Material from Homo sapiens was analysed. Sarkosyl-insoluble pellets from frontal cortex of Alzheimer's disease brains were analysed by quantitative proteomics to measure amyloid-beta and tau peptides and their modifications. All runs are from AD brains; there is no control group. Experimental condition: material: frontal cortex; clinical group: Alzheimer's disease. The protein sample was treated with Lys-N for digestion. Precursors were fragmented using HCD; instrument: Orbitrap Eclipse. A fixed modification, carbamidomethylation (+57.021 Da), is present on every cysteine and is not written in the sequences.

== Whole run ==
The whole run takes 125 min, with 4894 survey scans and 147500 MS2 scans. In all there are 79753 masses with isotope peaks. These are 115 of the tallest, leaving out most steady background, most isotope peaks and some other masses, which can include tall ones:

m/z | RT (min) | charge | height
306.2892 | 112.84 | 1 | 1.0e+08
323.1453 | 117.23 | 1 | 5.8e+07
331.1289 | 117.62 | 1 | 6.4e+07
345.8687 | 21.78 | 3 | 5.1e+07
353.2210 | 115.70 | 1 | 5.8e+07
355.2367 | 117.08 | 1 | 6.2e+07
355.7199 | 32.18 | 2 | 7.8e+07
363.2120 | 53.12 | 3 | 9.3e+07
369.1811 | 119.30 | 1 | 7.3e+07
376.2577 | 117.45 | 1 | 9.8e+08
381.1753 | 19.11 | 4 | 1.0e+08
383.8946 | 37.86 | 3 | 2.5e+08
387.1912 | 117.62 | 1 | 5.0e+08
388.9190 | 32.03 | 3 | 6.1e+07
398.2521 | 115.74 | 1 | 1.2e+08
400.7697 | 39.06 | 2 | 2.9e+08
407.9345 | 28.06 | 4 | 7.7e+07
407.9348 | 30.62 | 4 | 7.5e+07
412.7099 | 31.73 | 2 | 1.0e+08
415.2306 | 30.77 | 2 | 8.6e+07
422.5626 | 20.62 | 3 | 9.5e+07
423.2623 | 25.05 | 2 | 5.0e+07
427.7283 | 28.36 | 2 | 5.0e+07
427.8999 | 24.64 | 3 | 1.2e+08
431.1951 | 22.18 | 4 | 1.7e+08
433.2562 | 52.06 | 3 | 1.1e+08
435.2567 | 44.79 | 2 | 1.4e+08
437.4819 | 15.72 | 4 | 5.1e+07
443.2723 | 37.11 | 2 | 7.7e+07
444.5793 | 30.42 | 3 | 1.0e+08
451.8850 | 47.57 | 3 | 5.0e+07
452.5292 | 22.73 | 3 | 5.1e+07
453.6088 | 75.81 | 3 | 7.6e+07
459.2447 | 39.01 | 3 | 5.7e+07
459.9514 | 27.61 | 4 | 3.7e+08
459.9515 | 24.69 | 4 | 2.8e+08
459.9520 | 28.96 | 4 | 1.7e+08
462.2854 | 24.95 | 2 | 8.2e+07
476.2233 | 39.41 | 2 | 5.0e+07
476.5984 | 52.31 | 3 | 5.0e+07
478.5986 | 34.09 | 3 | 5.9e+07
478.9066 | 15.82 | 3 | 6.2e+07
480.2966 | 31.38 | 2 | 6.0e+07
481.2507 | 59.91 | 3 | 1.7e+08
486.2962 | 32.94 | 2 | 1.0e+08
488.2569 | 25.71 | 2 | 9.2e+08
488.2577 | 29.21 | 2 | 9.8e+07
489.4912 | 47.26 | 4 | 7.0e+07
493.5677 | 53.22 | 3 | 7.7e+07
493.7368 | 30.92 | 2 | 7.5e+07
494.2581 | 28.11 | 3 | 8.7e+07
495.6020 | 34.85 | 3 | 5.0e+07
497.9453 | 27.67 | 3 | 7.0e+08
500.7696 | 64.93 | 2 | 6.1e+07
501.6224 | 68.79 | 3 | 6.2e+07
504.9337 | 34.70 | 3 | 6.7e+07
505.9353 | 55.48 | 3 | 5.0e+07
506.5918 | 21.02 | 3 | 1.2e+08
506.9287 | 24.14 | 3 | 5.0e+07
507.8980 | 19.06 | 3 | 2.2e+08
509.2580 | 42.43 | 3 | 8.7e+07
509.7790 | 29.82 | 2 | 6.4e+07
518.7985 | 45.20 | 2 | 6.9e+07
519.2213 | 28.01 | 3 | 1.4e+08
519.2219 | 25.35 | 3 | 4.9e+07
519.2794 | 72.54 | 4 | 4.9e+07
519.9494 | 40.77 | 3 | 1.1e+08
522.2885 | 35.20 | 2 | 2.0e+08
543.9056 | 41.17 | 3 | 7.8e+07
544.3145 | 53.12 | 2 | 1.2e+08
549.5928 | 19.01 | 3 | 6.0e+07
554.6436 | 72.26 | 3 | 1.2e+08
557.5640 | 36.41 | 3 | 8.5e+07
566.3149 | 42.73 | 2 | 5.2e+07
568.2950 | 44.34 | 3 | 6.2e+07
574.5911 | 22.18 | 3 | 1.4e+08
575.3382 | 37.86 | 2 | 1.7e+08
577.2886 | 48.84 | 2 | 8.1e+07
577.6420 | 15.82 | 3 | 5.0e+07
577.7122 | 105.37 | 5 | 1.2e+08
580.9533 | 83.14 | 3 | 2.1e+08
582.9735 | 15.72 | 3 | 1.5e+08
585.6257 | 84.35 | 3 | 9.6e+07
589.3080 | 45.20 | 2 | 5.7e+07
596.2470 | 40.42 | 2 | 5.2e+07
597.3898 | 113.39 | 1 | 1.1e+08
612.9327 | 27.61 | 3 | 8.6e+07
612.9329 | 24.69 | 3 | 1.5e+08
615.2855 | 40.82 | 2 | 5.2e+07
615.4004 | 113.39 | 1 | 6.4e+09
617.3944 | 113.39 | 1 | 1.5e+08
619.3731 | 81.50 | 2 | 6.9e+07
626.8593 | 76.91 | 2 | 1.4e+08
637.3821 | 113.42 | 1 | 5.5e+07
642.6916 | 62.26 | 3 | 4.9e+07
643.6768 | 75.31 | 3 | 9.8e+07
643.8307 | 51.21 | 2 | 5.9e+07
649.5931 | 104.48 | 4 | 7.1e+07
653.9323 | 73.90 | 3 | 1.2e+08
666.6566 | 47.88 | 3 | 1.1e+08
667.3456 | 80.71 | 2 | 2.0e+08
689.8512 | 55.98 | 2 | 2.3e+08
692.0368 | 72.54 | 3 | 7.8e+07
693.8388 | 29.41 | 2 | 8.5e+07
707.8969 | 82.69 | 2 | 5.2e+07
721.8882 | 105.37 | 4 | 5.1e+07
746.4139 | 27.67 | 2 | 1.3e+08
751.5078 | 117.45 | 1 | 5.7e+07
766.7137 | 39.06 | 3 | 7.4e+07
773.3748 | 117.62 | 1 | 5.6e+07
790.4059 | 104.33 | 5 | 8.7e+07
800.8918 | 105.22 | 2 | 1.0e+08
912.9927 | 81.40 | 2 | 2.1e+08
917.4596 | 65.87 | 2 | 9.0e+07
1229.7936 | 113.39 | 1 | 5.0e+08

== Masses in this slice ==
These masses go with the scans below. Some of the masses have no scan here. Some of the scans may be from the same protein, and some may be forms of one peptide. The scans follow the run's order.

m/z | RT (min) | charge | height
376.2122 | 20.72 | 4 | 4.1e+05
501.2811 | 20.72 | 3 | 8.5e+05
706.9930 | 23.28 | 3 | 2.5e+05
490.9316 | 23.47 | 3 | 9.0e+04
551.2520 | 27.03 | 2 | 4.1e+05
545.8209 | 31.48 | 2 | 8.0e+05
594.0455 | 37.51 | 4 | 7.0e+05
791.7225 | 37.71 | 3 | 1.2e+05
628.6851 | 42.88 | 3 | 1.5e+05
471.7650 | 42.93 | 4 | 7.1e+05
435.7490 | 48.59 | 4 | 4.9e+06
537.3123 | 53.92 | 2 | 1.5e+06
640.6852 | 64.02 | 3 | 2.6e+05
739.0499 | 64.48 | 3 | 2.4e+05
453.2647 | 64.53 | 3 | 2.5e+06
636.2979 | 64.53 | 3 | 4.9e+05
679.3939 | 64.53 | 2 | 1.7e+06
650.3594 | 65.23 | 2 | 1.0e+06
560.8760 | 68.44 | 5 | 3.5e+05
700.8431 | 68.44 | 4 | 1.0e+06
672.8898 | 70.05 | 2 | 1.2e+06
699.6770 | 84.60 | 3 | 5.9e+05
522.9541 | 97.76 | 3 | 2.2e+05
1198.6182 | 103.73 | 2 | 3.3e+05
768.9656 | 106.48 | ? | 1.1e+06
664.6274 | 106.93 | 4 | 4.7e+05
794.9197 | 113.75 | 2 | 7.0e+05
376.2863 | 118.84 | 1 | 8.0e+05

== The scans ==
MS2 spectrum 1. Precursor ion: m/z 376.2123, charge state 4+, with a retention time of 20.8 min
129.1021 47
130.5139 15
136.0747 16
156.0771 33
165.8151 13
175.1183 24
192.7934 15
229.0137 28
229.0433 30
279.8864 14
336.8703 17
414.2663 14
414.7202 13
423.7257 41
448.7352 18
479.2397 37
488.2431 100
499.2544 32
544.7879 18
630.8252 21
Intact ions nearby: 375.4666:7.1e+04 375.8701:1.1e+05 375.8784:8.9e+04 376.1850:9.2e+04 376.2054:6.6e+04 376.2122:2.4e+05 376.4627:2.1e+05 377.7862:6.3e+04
Candidate: KLTALEEREKER
Estimated confidence: highly likely
From: Spectrin beta chain, non-erythrocytic 2 (SPTBN2, O15020)
Marked peaks: [(175.12, "y1"), (414.27, "b4"), (414.72, "y6-H2O^2"), (423.73, "y6^2"), (479.24, "y7-H2O^2"), (488.24, "y7^2"), (544.79, "y8^2"), (630.83, "y10^2")]

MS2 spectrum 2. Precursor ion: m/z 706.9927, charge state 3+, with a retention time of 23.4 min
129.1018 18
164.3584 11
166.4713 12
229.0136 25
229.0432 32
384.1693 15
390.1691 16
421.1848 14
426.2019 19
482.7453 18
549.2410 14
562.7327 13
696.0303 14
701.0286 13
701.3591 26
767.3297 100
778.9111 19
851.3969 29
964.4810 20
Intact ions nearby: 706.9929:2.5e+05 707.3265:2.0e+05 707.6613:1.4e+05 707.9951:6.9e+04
Candidate: KVHENENIGTTEPGEHQEA
Estimated confidence: about even
From: SPARC-like protein 1 (SPARCL1, Q14515), if the peptide is right
Marked peaks: [(384.17, "y7^2"), (421.18, "internal PGEH"), (426.20, "b7^2"), (482.75, "b8^2"), (549.24, "internal PGEHQ"), (767.33, "y7"), (851.40, "b7"), (964.48, "b8")]

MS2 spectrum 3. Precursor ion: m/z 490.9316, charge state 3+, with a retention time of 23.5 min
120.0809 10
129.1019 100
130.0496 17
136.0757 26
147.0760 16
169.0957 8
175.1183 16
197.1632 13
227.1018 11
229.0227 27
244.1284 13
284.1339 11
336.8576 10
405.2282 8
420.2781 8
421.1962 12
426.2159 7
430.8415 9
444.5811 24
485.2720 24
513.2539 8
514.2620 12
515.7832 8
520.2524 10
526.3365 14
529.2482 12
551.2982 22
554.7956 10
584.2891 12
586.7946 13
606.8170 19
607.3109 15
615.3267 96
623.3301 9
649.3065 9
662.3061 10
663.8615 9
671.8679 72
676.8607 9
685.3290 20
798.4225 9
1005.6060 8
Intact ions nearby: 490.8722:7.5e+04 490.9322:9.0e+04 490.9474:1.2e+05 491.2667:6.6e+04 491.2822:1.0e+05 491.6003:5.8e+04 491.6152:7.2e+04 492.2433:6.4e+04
Candidate: KAVAGVM(ox)ITASHNR
Estimated confidence: almost certain
From: Glucose 1,6-bisphosphate synthase (PGM2L1, Q6PCE3)
Marked peaks: [(175.12, "y1"), (284.13, "y5-NH3^2"), (426.22, "y3"), (513.25, "y4"), (514.26, "y9-NH3^2"), (526.34, "b6"), (554.80, "y11-CH4SO^2"), (584.29, "y5"), (586.79, "y11^2"), (685.33, "y6"), (798.42, "y7")]

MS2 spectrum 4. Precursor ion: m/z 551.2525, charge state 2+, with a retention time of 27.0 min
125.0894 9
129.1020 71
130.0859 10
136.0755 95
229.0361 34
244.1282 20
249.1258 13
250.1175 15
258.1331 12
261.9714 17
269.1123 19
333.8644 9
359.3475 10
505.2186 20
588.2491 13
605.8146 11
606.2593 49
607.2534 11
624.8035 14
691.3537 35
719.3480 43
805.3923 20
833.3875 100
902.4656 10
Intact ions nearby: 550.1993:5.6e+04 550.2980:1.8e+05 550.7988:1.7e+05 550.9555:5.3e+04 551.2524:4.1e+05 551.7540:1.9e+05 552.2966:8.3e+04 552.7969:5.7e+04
Candidate: RSTCTINYS
Estimated confidence: almost certain
From: Alpha-aminoadipic semialdehyde dehydrogenase (ALDH7A1, P49419)
Marked peaks: [(136.08, "Y immonium"), (269.11, "y2"), (505.22, "b4"), (588.25, "b5-H2O"), (606.26, "b5"), (691.35, "a6"), (719.35, "b6"), (805.39, "a7"), (833.39, "b7")]

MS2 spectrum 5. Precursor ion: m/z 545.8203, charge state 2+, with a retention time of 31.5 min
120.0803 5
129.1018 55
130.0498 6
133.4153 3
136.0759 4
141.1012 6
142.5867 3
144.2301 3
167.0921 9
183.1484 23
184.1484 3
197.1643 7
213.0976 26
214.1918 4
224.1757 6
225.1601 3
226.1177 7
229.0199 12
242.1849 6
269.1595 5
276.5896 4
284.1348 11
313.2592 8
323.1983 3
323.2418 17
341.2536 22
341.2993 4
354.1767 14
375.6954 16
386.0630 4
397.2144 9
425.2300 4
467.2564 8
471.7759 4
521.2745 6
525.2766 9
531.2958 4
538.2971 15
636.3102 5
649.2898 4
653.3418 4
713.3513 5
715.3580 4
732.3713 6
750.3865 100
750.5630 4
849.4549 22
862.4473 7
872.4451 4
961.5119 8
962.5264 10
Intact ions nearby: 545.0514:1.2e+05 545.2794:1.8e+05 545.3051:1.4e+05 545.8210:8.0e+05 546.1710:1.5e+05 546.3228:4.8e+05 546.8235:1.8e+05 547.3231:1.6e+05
Candidate: KLVPAIQNAH
Estimated confidence: highly likely
From: Tumor protein p63-regulated gene 1 protein (TPRG1, Q6ZUI0)
Marked peaks: [(214.19, "a2"), (224.18, "b2-H2O"), (225.16, "b2-NH3"), (242.18, "b2"), (313.26, "a3"), (323.24, "b3-H2O"), (341.25, "b3"), (375.70, "y7^2"), (425.23, "y8^2"), (636.31, "y6-NH3"), (750.39, "y7"), (849.45, "y8")]

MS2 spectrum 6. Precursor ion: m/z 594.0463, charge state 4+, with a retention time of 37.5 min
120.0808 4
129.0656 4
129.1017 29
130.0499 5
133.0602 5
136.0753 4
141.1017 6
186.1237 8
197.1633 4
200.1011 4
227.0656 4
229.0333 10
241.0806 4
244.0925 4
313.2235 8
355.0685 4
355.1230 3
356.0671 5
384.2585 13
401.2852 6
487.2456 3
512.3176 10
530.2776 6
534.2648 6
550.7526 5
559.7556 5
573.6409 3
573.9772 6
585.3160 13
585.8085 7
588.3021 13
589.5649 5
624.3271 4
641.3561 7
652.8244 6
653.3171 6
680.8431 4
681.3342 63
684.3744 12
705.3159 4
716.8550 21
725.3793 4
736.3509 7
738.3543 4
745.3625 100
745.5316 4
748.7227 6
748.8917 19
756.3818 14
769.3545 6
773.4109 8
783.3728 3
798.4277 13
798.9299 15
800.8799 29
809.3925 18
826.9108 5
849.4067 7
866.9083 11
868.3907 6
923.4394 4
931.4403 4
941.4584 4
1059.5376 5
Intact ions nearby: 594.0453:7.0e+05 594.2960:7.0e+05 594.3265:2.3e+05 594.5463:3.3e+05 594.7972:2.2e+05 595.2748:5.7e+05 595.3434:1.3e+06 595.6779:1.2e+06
Candidate: KALAQEDQGAGEVERTSRAVEE
Estimated confidence: highly likely
From: Spectrin beta chain, non-erythrocytic 2 (SPTBN2, O15020)
Marked peaks: [(129.07, "internal GA"), (130.05, "y1-H2O"), (200.10, "internal AQ"), (244.09, "internal DQ"), (313.22, "b3"), (384.26, "b4"), (512.32, "b5"), (588.30, "y10^2"), (624.33, "b6-NH3"), (641.36, "b6"), (652.82, "y11^2"), (681.33, "y12^2"), (716.86, "y13^2"), (736.35, "y14-H2O^2"), (745.36, "y14^2"), (756.38, "b7"), (783.37, "b15-NH3^2"), (800.88, "y15-NH3^2"), (809.39, "y15^2"), (866.91, "y16^2"), (931.44, "y17^2"), (941.46, "b9")]

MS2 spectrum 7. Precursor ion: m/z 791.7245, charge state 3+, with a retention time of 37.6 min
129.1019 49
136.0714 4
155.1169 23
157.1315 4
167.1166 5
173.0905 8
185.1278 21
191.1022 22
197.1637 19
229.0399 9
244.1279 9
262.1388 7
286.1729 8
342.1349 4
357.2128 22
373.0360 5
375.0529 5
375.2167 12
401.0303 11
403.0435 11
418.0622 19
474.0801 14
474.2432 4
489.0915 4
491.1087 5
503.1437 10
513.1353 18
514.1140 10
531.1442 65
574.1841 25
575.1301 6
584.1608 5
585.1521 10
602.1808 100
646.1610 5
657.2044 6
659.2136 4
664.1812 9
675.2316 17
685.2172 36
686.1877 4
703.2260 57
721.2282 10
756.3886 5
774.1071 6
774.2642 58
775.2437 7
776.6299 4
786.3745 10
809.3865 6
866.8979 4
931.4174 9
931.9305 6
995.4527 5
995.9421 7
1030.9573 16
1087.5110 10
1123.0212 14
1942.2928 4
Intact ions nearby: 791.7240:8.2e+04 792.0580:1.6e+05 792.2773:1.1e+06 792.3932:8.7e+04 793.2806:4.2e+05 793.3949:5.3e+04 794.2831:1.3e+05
Same neutral mass as scan 6, in a different charge state and at about the same time. Shared peaks include that scan's b7, y15^2 and y16^2.
Candidate: KALAQEDQGAGEVERTSRAVEE
Estimated confidence: highly likely
From: Spectrin beta chain, non-erythrocytic 2 (SPTBN2, O15020)
Marked peaks: [(474.24, "y8^2"), (756.39, "b7"), (809.39, "y15^2"), (866.90, "y16^2"), (931.42, "y17^2"), (995.45, "y18^2"), (1030.96, "y19^2"), (1087.51, "y20^2"), (1123.02, "y21^2")]

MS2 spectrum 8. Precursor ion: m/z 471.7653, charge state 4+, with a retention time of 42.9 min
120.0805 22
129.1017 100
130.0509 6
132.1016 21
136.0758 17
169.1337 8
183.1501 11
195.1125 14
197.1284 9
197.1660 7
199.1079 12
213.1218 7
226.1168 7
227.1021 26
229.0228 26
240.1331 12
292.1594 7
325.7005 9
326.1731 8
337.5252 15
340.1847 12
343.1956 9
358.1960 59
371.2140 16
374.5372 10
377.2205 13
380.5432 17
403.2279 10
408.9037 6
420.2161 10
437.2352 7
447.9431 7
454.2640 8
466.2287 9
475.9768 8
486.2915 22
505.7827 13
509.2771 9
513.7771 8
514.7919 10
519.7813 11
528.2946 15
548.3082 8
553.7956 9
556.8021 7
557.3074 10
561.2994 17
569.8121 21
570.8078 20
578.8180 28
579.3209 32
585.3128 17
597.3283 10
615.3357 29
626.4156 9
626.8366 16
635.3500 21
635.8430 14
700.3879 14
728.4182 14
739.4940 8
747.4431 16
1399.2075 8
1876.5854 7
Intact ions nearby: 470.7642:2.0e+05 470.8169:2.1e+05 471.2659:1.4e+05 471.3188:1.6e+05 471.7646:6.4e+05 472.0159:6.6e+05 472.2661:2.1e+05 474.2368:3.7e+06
Candidate: KVDKEGRELTLEKPEL
Estimated confidence: highly likely
From: Spectrin beta chain, non-erythrocytic 2 (SPTBN2, O15020)
Marked peaks: [(132.10, "y1"), (292.16, "b5-NH3^2"), (326.17, "b3-NH3"), (340.18, "y3-H2O"), (343.20, "b3"), (358.20, "y3"), (454.26, "b4-NH3"), (486.29, "y4"), (519.78, "b9-NH3^2"), (528.29, "b9^2"), (569.81, "b10-H2O^2"), (578.82, "b10^2"), (579.32, "b10^2+i"), (597.33, "y5-H2O"), (615.34, "y5"), (728.42, "y6")]

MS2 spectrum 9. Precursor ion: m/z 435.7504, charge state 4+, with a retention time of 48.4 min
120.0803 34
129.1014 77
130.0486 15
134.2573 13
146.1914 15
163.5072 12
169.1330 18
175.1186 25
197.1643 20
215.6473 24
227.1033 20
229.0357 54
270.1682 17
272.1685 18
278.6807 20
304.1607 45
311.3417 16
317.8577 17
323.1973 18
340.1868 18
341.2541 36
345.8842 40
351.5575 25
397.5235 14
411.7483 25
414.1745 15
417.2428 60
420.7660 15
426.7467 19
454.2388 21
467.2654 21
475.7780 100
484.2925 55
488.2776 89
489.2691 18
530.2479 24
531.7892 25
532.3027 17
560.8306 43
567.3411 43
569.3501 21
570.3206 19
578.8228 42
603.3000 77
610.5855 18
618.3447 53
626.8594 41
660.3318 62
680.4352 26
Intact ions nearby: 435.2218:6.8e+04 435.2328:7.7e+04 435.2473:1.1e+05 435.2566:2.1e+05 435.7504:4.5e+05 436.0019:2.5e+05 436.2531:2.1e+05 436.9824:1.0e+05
Candidate: KRGEIVRQIGDALRE
Estimated confidence: almost certain
From: Alpha-aminoadipic semialdehyde dehydrogenase (ALDH7A1, P49419)
Marked peaks: [(130.05, "y1-H2O"), (304.16, "y2"), (323.20, "b8^3"), (411.75, "b7-NH3^2"), (417.24, "y3"), (454.24, "b4-NH3"), (475.78, "b8-NH3^2"), (484.29, "b8^2"), (488.28, "y4"), (560.83, "b10-NH3^2"), (569.35, "b10^2"), (570.32, "y10-NH3^2"), (578.82, "y10^2"), (603.30, "y5"), (618.34, "b11-NH3^2"), (626.86, "b11^2"), (660.33, "y6")]

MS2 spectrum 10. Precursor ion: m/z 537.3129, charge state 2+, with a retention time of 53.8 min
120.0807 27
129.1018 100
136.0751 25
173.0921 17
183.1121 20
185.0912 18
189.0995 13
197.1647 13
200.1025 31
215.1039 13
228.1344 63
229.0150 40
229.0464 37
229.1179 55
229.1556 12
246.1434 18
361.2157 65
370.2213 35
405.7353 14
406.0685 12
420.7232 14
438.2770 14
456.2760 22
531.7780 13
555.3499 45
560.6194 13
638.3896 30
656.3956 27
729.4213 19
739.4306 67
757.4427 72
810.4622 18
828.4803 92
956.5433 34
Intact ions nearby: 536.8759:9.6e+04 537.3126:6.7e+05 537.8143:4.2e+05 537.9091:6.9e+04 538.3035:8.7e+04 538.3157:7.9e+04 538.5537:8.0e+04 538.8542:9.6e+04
Candidate: KLVDVTTAQV
Estimated confidence: almost certain
From: D-glutamate cyclase, mitochondrial (DGLUCY, Q7Z3D6)
Marked peaks: [(173.09, "internal TA"), (200.10, "internal AQ"), (215.10, "internal VD"), (228.13, "y2-H2O"), (229.12, "y2-NH3"), (246.14, "y2"), (370.22, "b7-H2O^2"), (405.74, "b8-H2O^2"), (438.28, "b4-H2O"), (456.28, "b4"), (555.35, "b5"), (638.39, "b6-H2O"), (656.40, "b6"), (739.43, "b7-H2O"), (757.44, "b7"), (810.46, "b8-H2O"), (828.48, "b8"), (956.54, "b9")]

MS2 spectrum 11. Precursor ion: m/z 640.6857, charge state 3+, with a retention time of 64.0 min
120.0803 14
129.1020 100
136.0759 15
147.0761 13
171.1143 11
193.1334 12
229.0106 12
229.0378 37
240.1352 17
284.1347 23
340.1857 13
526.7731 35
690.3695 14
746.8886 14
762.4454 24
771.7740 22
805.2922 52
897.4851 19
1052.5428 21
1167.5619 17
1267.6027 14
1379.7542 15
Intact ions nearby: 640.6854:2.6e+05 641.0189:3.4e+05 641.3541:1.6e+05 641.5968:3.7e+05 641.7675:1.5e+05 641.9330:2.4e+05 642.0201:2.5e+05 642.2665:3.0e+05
Candidate: KEVAIIVDQRAWNLHQ
Estimated confidence: highly likely
From: D-glutamate cyclase, mitochondrial (DGLUCY, Q7Z3D6)
Marked peaks: [(147.08, "y1"), (240.14, "b2-H2O"), (284.13, "y2"), (340.19, "b3-NH3"), (526.77, "y8^2"), (690.37, "y11^2"), (1052.54, "y8"), (1167.56, "y9")]

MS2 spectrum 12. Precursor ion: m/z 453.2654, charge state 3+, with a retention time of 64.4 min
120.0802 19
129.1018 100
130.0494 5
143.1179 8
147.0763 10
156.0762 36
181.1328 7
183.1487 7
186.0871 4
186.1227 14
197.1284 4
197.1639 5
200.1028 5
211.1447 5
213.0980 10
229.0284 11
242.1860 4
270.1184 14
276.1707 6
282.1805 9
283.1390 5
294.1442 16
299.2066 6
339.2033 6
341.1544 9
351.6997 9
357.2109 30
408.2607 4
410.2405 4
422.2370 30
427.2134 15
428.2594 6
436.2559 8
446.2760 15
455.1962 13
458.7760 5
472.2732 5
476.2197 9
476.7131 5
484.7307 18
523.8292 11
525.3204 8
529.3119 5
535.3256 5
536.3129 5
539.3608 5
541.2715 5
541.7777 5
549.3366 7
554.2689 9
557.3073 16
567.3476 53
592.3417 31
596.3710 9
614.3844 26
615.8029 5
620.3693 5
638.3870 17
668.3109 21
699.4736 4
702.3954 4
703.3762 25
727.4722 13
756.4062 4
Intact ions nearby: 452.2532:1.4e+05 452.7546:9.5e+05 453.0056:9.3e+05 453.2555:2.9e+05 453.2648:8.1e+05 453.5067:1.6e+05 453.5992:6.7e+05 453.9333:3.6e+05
Candidate: KDLPLAQGIKFQ
Estimated confidence: almost certain
From: Alpha-aminoadipic semialdehyde dehydrogenase (ALDH7A1, P49419)
Marked peaks: [(120.08, "F immonium"), (130.05, "y1-NH3"), (147.08, "y1"), (282.18, "internal PLA"), (294.14, "y2"), (299.21, "internal GIK"), (339.20, "b3-H2O"), (357.21, "b3"), (410.24, "internal PLAQ"), (422.24, "y3"), (436.26, "b4-H2O"), (446.28, "internal GIKF"), (523.83, "b10-H2O^2"), (535.33, "y4"), (549.34, "b5-H2O"), (567.35, "b5"), (592.34, "y5"), (620.37, "b6-H2O"), (638.39, "b6"), (703.38, "y6-NH3")]

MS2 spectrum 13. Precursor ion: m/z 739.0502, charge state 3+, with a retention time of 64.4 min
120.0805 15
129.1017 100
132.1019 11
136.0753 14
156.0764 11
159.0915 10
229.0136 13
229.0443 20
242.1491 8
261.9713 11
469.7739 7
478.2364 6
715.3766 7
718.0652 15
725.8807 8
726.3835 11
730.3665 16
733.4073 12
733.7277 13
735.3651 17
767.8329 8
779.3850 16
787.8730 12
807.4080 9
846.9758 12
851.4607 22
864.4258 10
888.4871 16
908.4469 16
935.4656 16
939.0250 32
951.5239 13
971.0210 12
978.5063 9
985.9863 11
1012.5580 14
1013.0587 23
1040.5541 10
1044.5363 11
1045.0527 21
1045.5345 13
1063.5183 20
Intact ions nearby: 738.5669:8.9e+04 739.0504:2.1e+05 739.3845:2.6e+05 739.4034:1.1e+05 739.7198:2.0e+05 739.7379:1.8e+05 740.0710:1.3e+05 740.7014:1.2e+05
Candidate: KVYWETGAQITSPHDKEIL
Estimated confidence: highly likely
From: Glucose 1,6-bisphosphate synthase (PGM2L1, Q6PCE3)
Marked peaks: [(132.10, "y1"), (136.08, "Y immonium"), (159.09, "W immonium"), (807.41, "b6"), (851.46, "y7"), (864.43, "b7"), (935.47, "b8"), (985.99, "b17^2"), (1063.52, "b9")]

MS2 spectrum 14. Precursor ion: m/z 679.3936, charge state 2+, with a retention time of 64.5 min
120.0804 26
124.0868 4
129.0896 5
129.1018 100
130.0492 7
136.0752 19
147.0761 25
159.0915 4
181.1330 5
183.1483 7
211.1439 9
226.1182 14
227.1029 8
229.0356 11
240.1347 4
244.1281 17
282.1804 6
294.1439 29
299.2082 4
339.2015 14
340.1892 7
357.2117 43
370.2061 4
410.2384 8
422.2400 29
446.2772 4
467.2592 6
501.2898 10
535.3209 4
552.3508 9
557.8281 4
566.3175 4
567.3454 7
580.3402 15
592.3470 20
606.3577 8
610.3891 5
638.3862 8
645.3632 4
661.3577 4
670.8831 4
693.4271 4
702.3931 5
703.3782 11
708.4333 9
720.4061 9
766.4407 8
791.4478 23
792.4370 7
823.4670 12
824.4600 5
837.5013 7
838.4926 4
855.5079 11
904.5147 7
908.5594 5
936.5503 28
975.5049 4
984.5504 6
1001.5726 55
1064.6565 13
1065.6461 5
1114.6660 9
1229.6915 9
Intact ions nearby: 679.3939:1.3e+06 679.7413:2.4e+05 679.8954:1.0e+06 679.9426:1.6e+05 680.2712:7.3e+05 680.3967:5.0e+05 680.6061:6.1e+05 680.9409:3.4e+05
Same neutral mass as scan 12, at another charge and at about the same time. Shared peaks include that scan's b3, b5, b6, y1, y2, y3, y4 and y5.
Candidate: KDLPLAQGIKFQ
Estimated confidence: almost certain
From: Alpha-aminoadipic semialdehyde dehydrogenase (ALDH7A1, P49419)
Marked peaks: [(120.08, "F immonium"), (130.05, "y1-NH3"), (147.08, "y1"), (183.15, "internal LP-CO"), (211.14, "internal LP"), (226.12, "b2-H2O"), (227.10, "b2-NH3"), (244.13, "b2"), (282.18, "internal PLA"), (294.14, "y2"), (299.21, "internal GIK"), (339.20, "b3-H2O"), (340.19, "b3-NH3"), (357.21, "b3"), (370.21, "internal LAQG"), (410.24, "internal PLAQ"), (422.24, "y3"), (446.28, "internal GIKF"), (467.26, "internal PLAQG"), (501.29, "y9^2"), (535.32, "y4"), (557.83, "y10^2"), (567.35, "b5"), (580.34, "internal PLAQGI"), (592.35, "y5"), (606.36, "b11^2"), (610.39, "a6"), (638.39, "b6"), (670.88, "precursor-NH3^2"), (703.38, "y6-NH3"), (720.41, "y6"), (766.44, "b7"), (791.45, "y7"), (823.47, "b8"), (904.51, "y8"), (908.56, "a9"), (936.55, "b9"), (984.55, "y9-NH3"), (1001.57, "y9"), (1064.66, "b10"), (1114.67, "y10"), (1229.69, "y11")]

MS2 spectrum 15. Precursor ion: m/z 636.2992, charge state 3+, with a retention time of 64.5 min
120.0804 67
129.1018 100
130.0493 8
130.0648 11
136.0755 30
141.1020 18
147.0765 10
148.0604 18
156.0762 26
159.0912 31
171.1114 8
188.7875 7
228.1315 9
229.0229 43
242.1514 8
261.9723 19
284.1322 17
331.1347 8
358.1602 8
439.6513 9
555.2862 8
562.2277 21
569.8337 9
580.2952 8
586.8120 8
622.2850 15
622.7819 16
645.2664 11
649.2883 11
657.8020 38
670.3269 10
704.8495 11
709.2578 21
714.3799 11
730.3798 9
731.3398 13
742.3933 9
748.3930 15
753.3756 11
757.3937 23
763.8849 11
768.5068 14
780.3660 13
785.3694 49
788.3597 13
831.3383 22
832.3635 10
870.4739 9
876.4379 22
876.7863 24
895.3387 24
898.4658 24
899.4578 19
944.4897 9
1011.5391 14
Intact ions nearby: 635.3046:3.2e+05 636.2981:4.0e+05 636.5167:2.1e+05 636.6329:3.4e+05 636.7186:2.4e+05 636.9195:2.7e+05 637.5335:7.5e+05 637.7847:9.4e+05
Candidate: KCNAHYNLQNAFNLAE
Estimated confidence: highly likely
From: Spectrin beta chain, non-erythrocytic 2 (SPTBN2, O15020)
Marked peaks: [(120.08, "F immonium"), (130.05, "y1-H2O"), (136.08, "Y immonium"), (148.06, "y1"), (622.29, "b10^2"), (622.78, "b10^2+i"), (649.29, "b11-NH3^2"), (657.80, "b11^2"), (731.34, "b12^2"), (788.36, "b13^2")]

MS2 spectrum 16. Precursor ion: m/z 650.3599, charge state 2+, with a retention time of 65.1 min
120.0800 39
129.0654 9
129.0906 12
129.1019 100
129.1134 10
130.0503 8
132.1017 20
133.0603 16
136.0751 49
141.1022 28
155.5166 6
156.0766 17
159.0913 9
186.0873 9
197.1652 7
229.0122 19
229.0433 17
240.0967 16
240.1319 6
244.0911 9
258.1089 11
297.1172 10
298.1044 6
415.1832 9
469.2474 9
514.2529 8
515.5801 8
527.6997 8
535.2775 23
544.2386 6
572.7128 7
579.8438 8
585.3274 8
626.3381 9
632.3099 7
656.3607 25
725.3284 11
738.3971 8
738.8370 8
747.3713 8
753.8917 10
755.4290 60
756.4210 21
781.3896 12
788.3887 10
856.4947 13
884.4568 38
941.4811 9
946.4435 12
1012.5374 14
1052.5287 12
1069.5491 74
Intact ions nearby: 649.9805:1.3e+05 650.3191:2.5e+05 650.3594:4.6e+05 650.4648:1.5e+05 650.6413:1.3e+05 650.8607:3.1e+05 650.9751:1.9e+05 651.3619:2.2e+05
Candidate: KIVEDAVEQGVL
Estimated confidence: almost certain
From: D-glutamate cyclase, mitochondrial (DGLUCY, Q7Z3D6)
Marked peaks: [(132.10, "y1"), (415.18, "internal VEDA"), (535.28, "b10^2"), (585.33, "b5"), (656.36, "b6"), (738.40, "b7-NH3"), (755.43, "b7"), (884.46, "b8"), (1012.54, "b9"), (1052.53, "b10-NH3"), (1069.55, "b10")]

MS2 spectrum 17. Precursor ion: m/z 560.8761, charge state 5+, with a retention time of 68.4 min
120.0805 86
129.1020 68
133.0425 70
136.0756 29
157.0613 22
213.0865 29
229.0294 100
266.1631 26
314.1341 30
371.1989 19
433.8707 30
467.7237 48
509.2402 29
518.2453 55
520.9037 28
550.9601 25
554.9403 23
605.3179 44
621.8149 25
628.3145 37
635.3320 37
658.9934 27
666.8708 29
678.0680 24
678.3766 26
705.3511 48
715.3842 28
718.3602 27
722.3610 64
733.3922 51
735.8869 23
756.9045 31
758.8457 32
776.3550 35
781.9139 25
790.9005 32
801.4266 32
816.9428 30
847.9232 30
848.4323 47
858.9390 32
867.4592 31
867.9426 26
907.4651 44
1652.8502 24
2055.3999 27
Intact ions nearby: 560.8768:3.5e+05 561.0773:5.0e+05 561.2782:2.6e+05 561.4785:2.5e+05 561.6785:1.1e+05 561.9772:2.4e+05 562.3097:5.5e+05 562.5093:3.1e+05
Candidate: KHTGPNSPDTANDGFVRLRGLPFGCS
Estimated confidence: highly likely
From: Heterogeneous nuclear ribonucleoprotein H (HNRNPH1, P31943) (or a close relative)
Marked peaks: [(120.08, "F immonium"), (133.04, "C(cam) immonium"), (266.16, "b2"), (314.13, "internal PDT"), (467.72, "b9^2"), (509.24, "b10-H2O^2"), (518.25, "b10^2"), (635.33, "b6"), (722.36, "b7"), (733.39, "y13^2"), (781.91, "y14-H2O^2"), (790.90, "y14^2"), (847.92, "y15^2"), (848.43, "y15^2+i")]

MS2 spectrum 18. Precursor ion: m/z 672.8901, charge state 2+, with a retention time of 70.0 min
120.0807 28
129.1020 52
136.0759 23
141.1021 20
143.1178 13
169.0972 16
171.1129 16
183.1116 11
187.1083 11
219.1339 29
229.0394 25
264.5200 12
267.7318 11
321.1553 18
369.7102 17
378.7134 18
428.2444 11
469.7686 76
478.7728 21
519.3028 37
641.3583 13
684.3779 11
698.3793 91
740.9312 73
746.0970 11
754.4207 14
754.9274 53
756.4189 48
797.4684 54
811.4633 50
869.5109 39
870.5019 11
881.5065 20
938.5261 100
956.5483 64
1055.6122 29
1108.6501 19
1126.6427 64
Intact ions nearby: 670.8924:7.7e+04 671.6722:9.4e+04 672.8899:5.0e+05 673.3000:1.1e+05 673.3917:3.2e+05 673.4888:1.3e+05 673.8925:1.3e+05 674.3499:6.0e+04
Candidate: KGAPTTSLISVAVT
Estimated confidence: highly likely
From: Alpha-aminoadipic semialdehyde dehydrogenase (ALDH7A1, P49419)
Marked peaks: [(143.12, "internal VA-CO"), (169.10, "b2-NH3"), (171.11, "internal VA"), (187.11, "internal SV"), (219.13, "y2"), (369.71, "b8-H2O^2"), (378.71, "b8^2"), (469.77, "b10-H2O^2"), (478.77, "b10^2"), (519.30, "b11-H2O^2"), (756.42, "b8"), (869.51, "b9"), (938.53, "b10-H2O"), (956.55, "b10"), (1055.61, "b11"), (1108.65, "b12-H2O"), (1126.64, "b12")]

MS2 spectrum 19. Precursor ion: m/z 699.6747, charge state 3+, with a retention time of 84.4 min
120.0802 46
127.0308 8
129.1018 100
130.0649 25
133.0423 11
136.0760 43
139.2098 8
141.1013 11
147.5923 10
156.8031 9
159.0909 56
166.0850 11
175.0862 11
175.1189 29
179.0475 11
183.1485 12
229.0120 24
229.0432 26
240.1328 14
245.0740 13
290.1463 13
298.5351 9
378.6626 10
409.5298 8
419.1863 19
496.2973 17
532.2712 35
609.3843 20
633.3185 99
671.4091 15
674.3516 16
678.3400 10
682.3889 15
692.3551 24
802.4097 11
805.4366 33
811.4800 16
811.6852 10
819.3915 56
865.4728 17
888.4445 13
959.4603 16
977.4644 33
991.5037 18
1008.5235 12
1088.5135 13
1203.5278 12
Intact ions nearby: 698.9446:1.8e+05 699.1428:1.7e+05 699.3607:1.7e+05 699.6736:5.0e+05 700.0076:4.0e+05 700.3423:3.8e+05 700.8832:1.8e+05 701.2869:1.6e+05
Candidate: KLFDSTIADEGTWTLEDR
Estimated confidence: almost certain
From: NudC domain-containing protein 2 (NUDCD2, Q8WVJ2)
Marked peaks: [(120.08, "F immonium"), (159.09, "W immonium"), (175.12, "y1"), (245.07, "internal DE"), (290.15, "y2"), (419.19, "y3"), (532.27, "y4"), (633.32, "y5"), (674.35, "b6-H2O"), (692.36, "b6"), (805.44, "b7"), (819.39, "y6"), (959.46, "y8-H2O"), (977.46, "y8"), (991.50, "b9"), (1088.51, "y9-H2O"), (1203.53, "y10-H2O")]

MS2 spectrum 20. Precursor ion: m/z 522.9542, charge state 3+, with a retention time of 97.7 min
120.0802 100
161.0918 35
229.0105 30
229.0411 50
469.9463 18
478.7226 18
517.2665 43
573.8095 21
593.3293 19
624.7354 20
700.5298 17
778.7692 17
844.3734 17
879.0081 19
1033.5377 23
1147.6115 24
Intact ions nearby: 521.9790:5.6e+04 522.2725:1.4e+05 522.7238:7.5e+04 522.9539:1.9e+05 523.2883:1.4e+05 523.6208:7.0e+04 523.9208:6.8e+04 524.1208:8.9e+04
Candidate: KHLVDPIDDLFLAA
Estimated confidence: highly likely
From: D-glutamate cyclase, mitochondrial (DGLUCY, Q7Z3D6)
Marked peaks: [(120.08, "F immonium"), (161.09, "y2"), (517.27, "b9^2"), (573.81, "b10^2"), (593.33, "b5"), (1033.54, "b9")]

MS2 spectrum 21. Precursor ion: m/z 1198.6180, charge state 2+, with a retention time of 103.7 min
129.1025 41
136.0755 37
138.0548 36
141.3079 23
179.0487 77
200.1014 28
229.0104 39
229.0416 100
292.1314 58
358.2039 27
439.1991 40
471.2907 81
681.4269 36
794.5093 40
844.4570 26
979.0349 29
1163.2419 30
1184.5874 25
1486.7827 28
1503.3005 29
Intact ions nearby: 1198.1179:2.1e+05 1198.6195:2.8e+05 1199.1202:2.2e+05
Candidate: KTQIPILTYQGGSVEAAQAFLC isolated at M+1
Estimated confidence: highly likely
From: D-glutamate cyclase, mitochondrial (DGLUCY, Q7Z3D6)
Marked peaks: [(136.08, "Y immonium"), (179.05, "y1"), (200.10, "internal AQ"), (292.13, "y2"), (358.20, "b3"), (439.20, "y3"), (471.29, "b4"), (681.43, "b6"), (794.51, "b7")]

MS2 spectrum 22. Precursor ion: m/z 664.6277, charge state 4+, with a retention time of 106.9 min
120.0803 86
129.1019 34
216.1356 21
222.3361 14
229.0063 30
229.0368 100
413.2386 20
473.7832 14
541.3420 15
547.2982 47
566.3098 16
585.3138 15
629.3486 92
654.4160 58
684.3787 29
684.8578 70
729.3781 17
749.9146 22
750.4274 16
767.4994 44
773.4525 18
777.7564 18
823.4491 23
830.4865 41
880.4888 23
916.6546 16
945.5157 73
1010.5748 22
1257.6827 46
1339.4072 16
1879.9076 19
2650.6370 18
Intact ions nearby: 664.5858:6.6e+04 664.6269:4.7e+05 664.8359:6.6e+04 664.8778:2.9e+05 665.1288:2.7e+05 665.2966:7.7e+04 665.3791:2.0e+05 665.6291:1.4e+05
Candidate: KLIDALIENFLQPSKN(deam)GLIWRSV
Estimated confidence: almost certain
From: Glucose 1,6-bisphosphate synthase (PGM2L1, Q6PCE3)
Marked peaks: [(120.08, "F immonium"), (216.14, "internal SK"), (413.24, "internal LIDA"), (541.34, "b5"), (547.30, "y4"), (629.35, "y11^2"), (654.42, "b6"), (684.38, "y12-H2O^2"), (684.86, "y12-NH3^2"), (749.91, "y13^2"), (767.50, "b7"), (773.45, "y6"), (823.45, "y14^2"), (830.49, "y7"), (880.49, "y15^2"), (945.52, "y8"), (1010.57, "b9"), (1257.68, "y11")]

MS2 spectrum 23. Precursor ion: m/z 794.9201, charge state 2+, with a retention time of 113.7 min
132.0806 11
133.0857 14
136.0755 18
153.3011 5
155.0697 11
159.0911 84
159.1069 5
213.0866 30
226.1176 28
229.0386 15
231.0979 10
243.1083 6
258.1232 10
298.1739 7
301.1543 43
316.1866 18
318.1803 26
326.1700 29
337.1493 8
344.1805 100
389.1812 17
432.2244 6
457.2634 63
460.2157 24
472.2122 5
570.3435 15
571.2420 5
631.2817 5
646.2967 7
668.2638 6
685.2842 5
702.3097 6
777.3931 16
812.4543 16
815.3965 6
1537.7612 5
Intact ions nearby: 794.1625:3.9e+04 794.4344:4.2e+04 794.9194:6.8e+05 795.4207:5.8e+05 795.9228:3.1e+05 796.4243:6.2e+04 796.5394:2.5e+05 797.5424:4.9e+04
Candidate: (ac)-STLLINQPQYAWL
Estimated confidence: almost certain
From: Alpha-aminoadipic semialdehyde dehydrogenase (ALDH7A1, P49419)
Marked peaks: [(136.08, "Y immonium"), (159.09, "W immonium"), (213.09, "b2-H2O"), (226.12, "internal QP"), (231.10, "b2"), (243.11, "internal NQ"), (258.12, "internal AW"), (316.19, "a3"), (318.18, "y2"), (326.17, "b3-H2O"), (344.18, "b3"), (389.18, "internal PQY"), (457.26, "b4"), (460.22, "internal PQYA"), (570.34, "b5"), (646.30, "internal PQYAW"), (777.39, "y6"), (812.45, "b7")]

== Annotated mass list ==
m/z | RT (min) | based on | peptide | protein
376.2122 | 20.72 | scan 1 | KLTALEEREKER | SPTBN2
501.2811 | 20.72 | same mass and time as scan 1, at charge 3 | KLTALEEREKER | SPTBN2
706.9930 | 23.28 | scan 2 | KVHENENIGTTEPGEHQEA (uncertain) | SPARCL1, if the peptide is right
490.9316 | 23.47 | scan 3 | KAVAGVM(ox)ITASHNR | PGM2L1
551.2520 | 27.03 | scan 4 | RSTCTINYS | ALDH7A1
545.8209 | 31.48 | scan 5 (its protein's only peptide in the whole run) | KLVPAIQNAH | TPRG1 (rests on one peptide)
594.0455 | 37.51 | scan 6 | KALAQEDQGAGEVERTSRAVEE | SPTBN2
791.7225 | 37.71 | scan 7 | KALAQEDQGAGEVERTSRAVEE | SPTBN2
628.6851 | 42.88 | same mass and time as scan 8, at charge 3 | KVDKEGRELTLEKPEL | SPTBN2
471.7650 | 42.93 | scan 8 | KVDKEGRELTLEKPEL | SPTBN2
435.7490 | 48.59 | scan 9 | KRGEIVRQIGDALRE | ALDH7A1
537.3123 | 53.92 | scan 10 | KLVDVTTAQV | DGLUCY
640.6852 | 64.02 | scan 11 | KEVAIIVDQRAWNLHQ | DGLUCY
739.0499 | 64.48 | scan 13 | KVYWETGAQITSPHDKEIL | PGM2L1
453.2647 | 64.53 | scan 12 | KDLPLAQGIKFQ | ALDH7A1
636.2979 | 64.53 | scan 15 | KCNAHYNLQNAFNLAE | SPTBN2
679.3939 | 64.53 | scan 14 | KDLPLAQGIKFQ | ALDH7A1
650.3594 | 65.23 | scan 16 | KIVEDAVEQGVL | DGLUCY
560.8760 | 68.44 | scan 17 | KHTGPNSPDTANDGFVRLRGLPFGCS | HNRNPH1 (or a close relative)
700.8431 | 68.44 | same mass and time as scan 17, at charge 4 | KHTGPNSPDTANDGFVRLRGLPFGCS | HNRNPH1 (or a close relative)
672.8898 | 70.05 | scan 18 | KGAPTTSLISVAVT | ALDH7A1
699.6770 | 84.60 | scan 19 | KLFDSTIADEGTWTLEDR | NUDCD2
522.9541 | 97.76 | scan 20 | KHLVDPIDDLFLAA | DGLUCY
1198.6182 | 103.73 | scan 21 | KTQIPILTYQGGSVEAAQAFLC isolated at M+1 | DGLUCY
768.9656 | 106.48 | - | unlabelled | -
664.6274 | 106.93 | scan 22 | KLIDALIENFLQPSKN(deam)GLIWRSV | PGM2L1
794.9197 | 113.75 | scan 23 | (ac)-STLLINQPQYAWL | ALDH7A1
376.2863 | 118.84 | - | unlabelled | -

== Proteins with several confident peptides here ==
- Scans 1, 6, 7, 8 and 15: 4 peptides of Spectrin beta chain, non-erythrocytic 2 (SPTBN2, O15020). These scans cover residues 230-245, 1335-1350, 1447-1468 and 2074-2085 of its 2390 residues.
- Scans 3, 13 and 22: 3 peptides of Glucose 1,6-bisphosphate synthase (PGM2L1, Q6PCE3). These scans cover residues 165-178, 185-203 and 600-622 of its 622 residues.
- Scans 4, 9, 12, 14, 18 and 23: 5 peptides of Alpha-aminoadipic semialdehyde dehydrogenase (ALDH7A1, P49419). These scans cover residues 30-42, 109-123, 218-231 and 519-539 of its 539 residues.
- Scans 10, 11, 16, 20 and 21: 5 peptides of D-glutamate cyclase, mitochondrial (DGLUCY, Q7Z3D6). These scans cover residues 369-418, 454-467 and 607-616 of its 616 residues.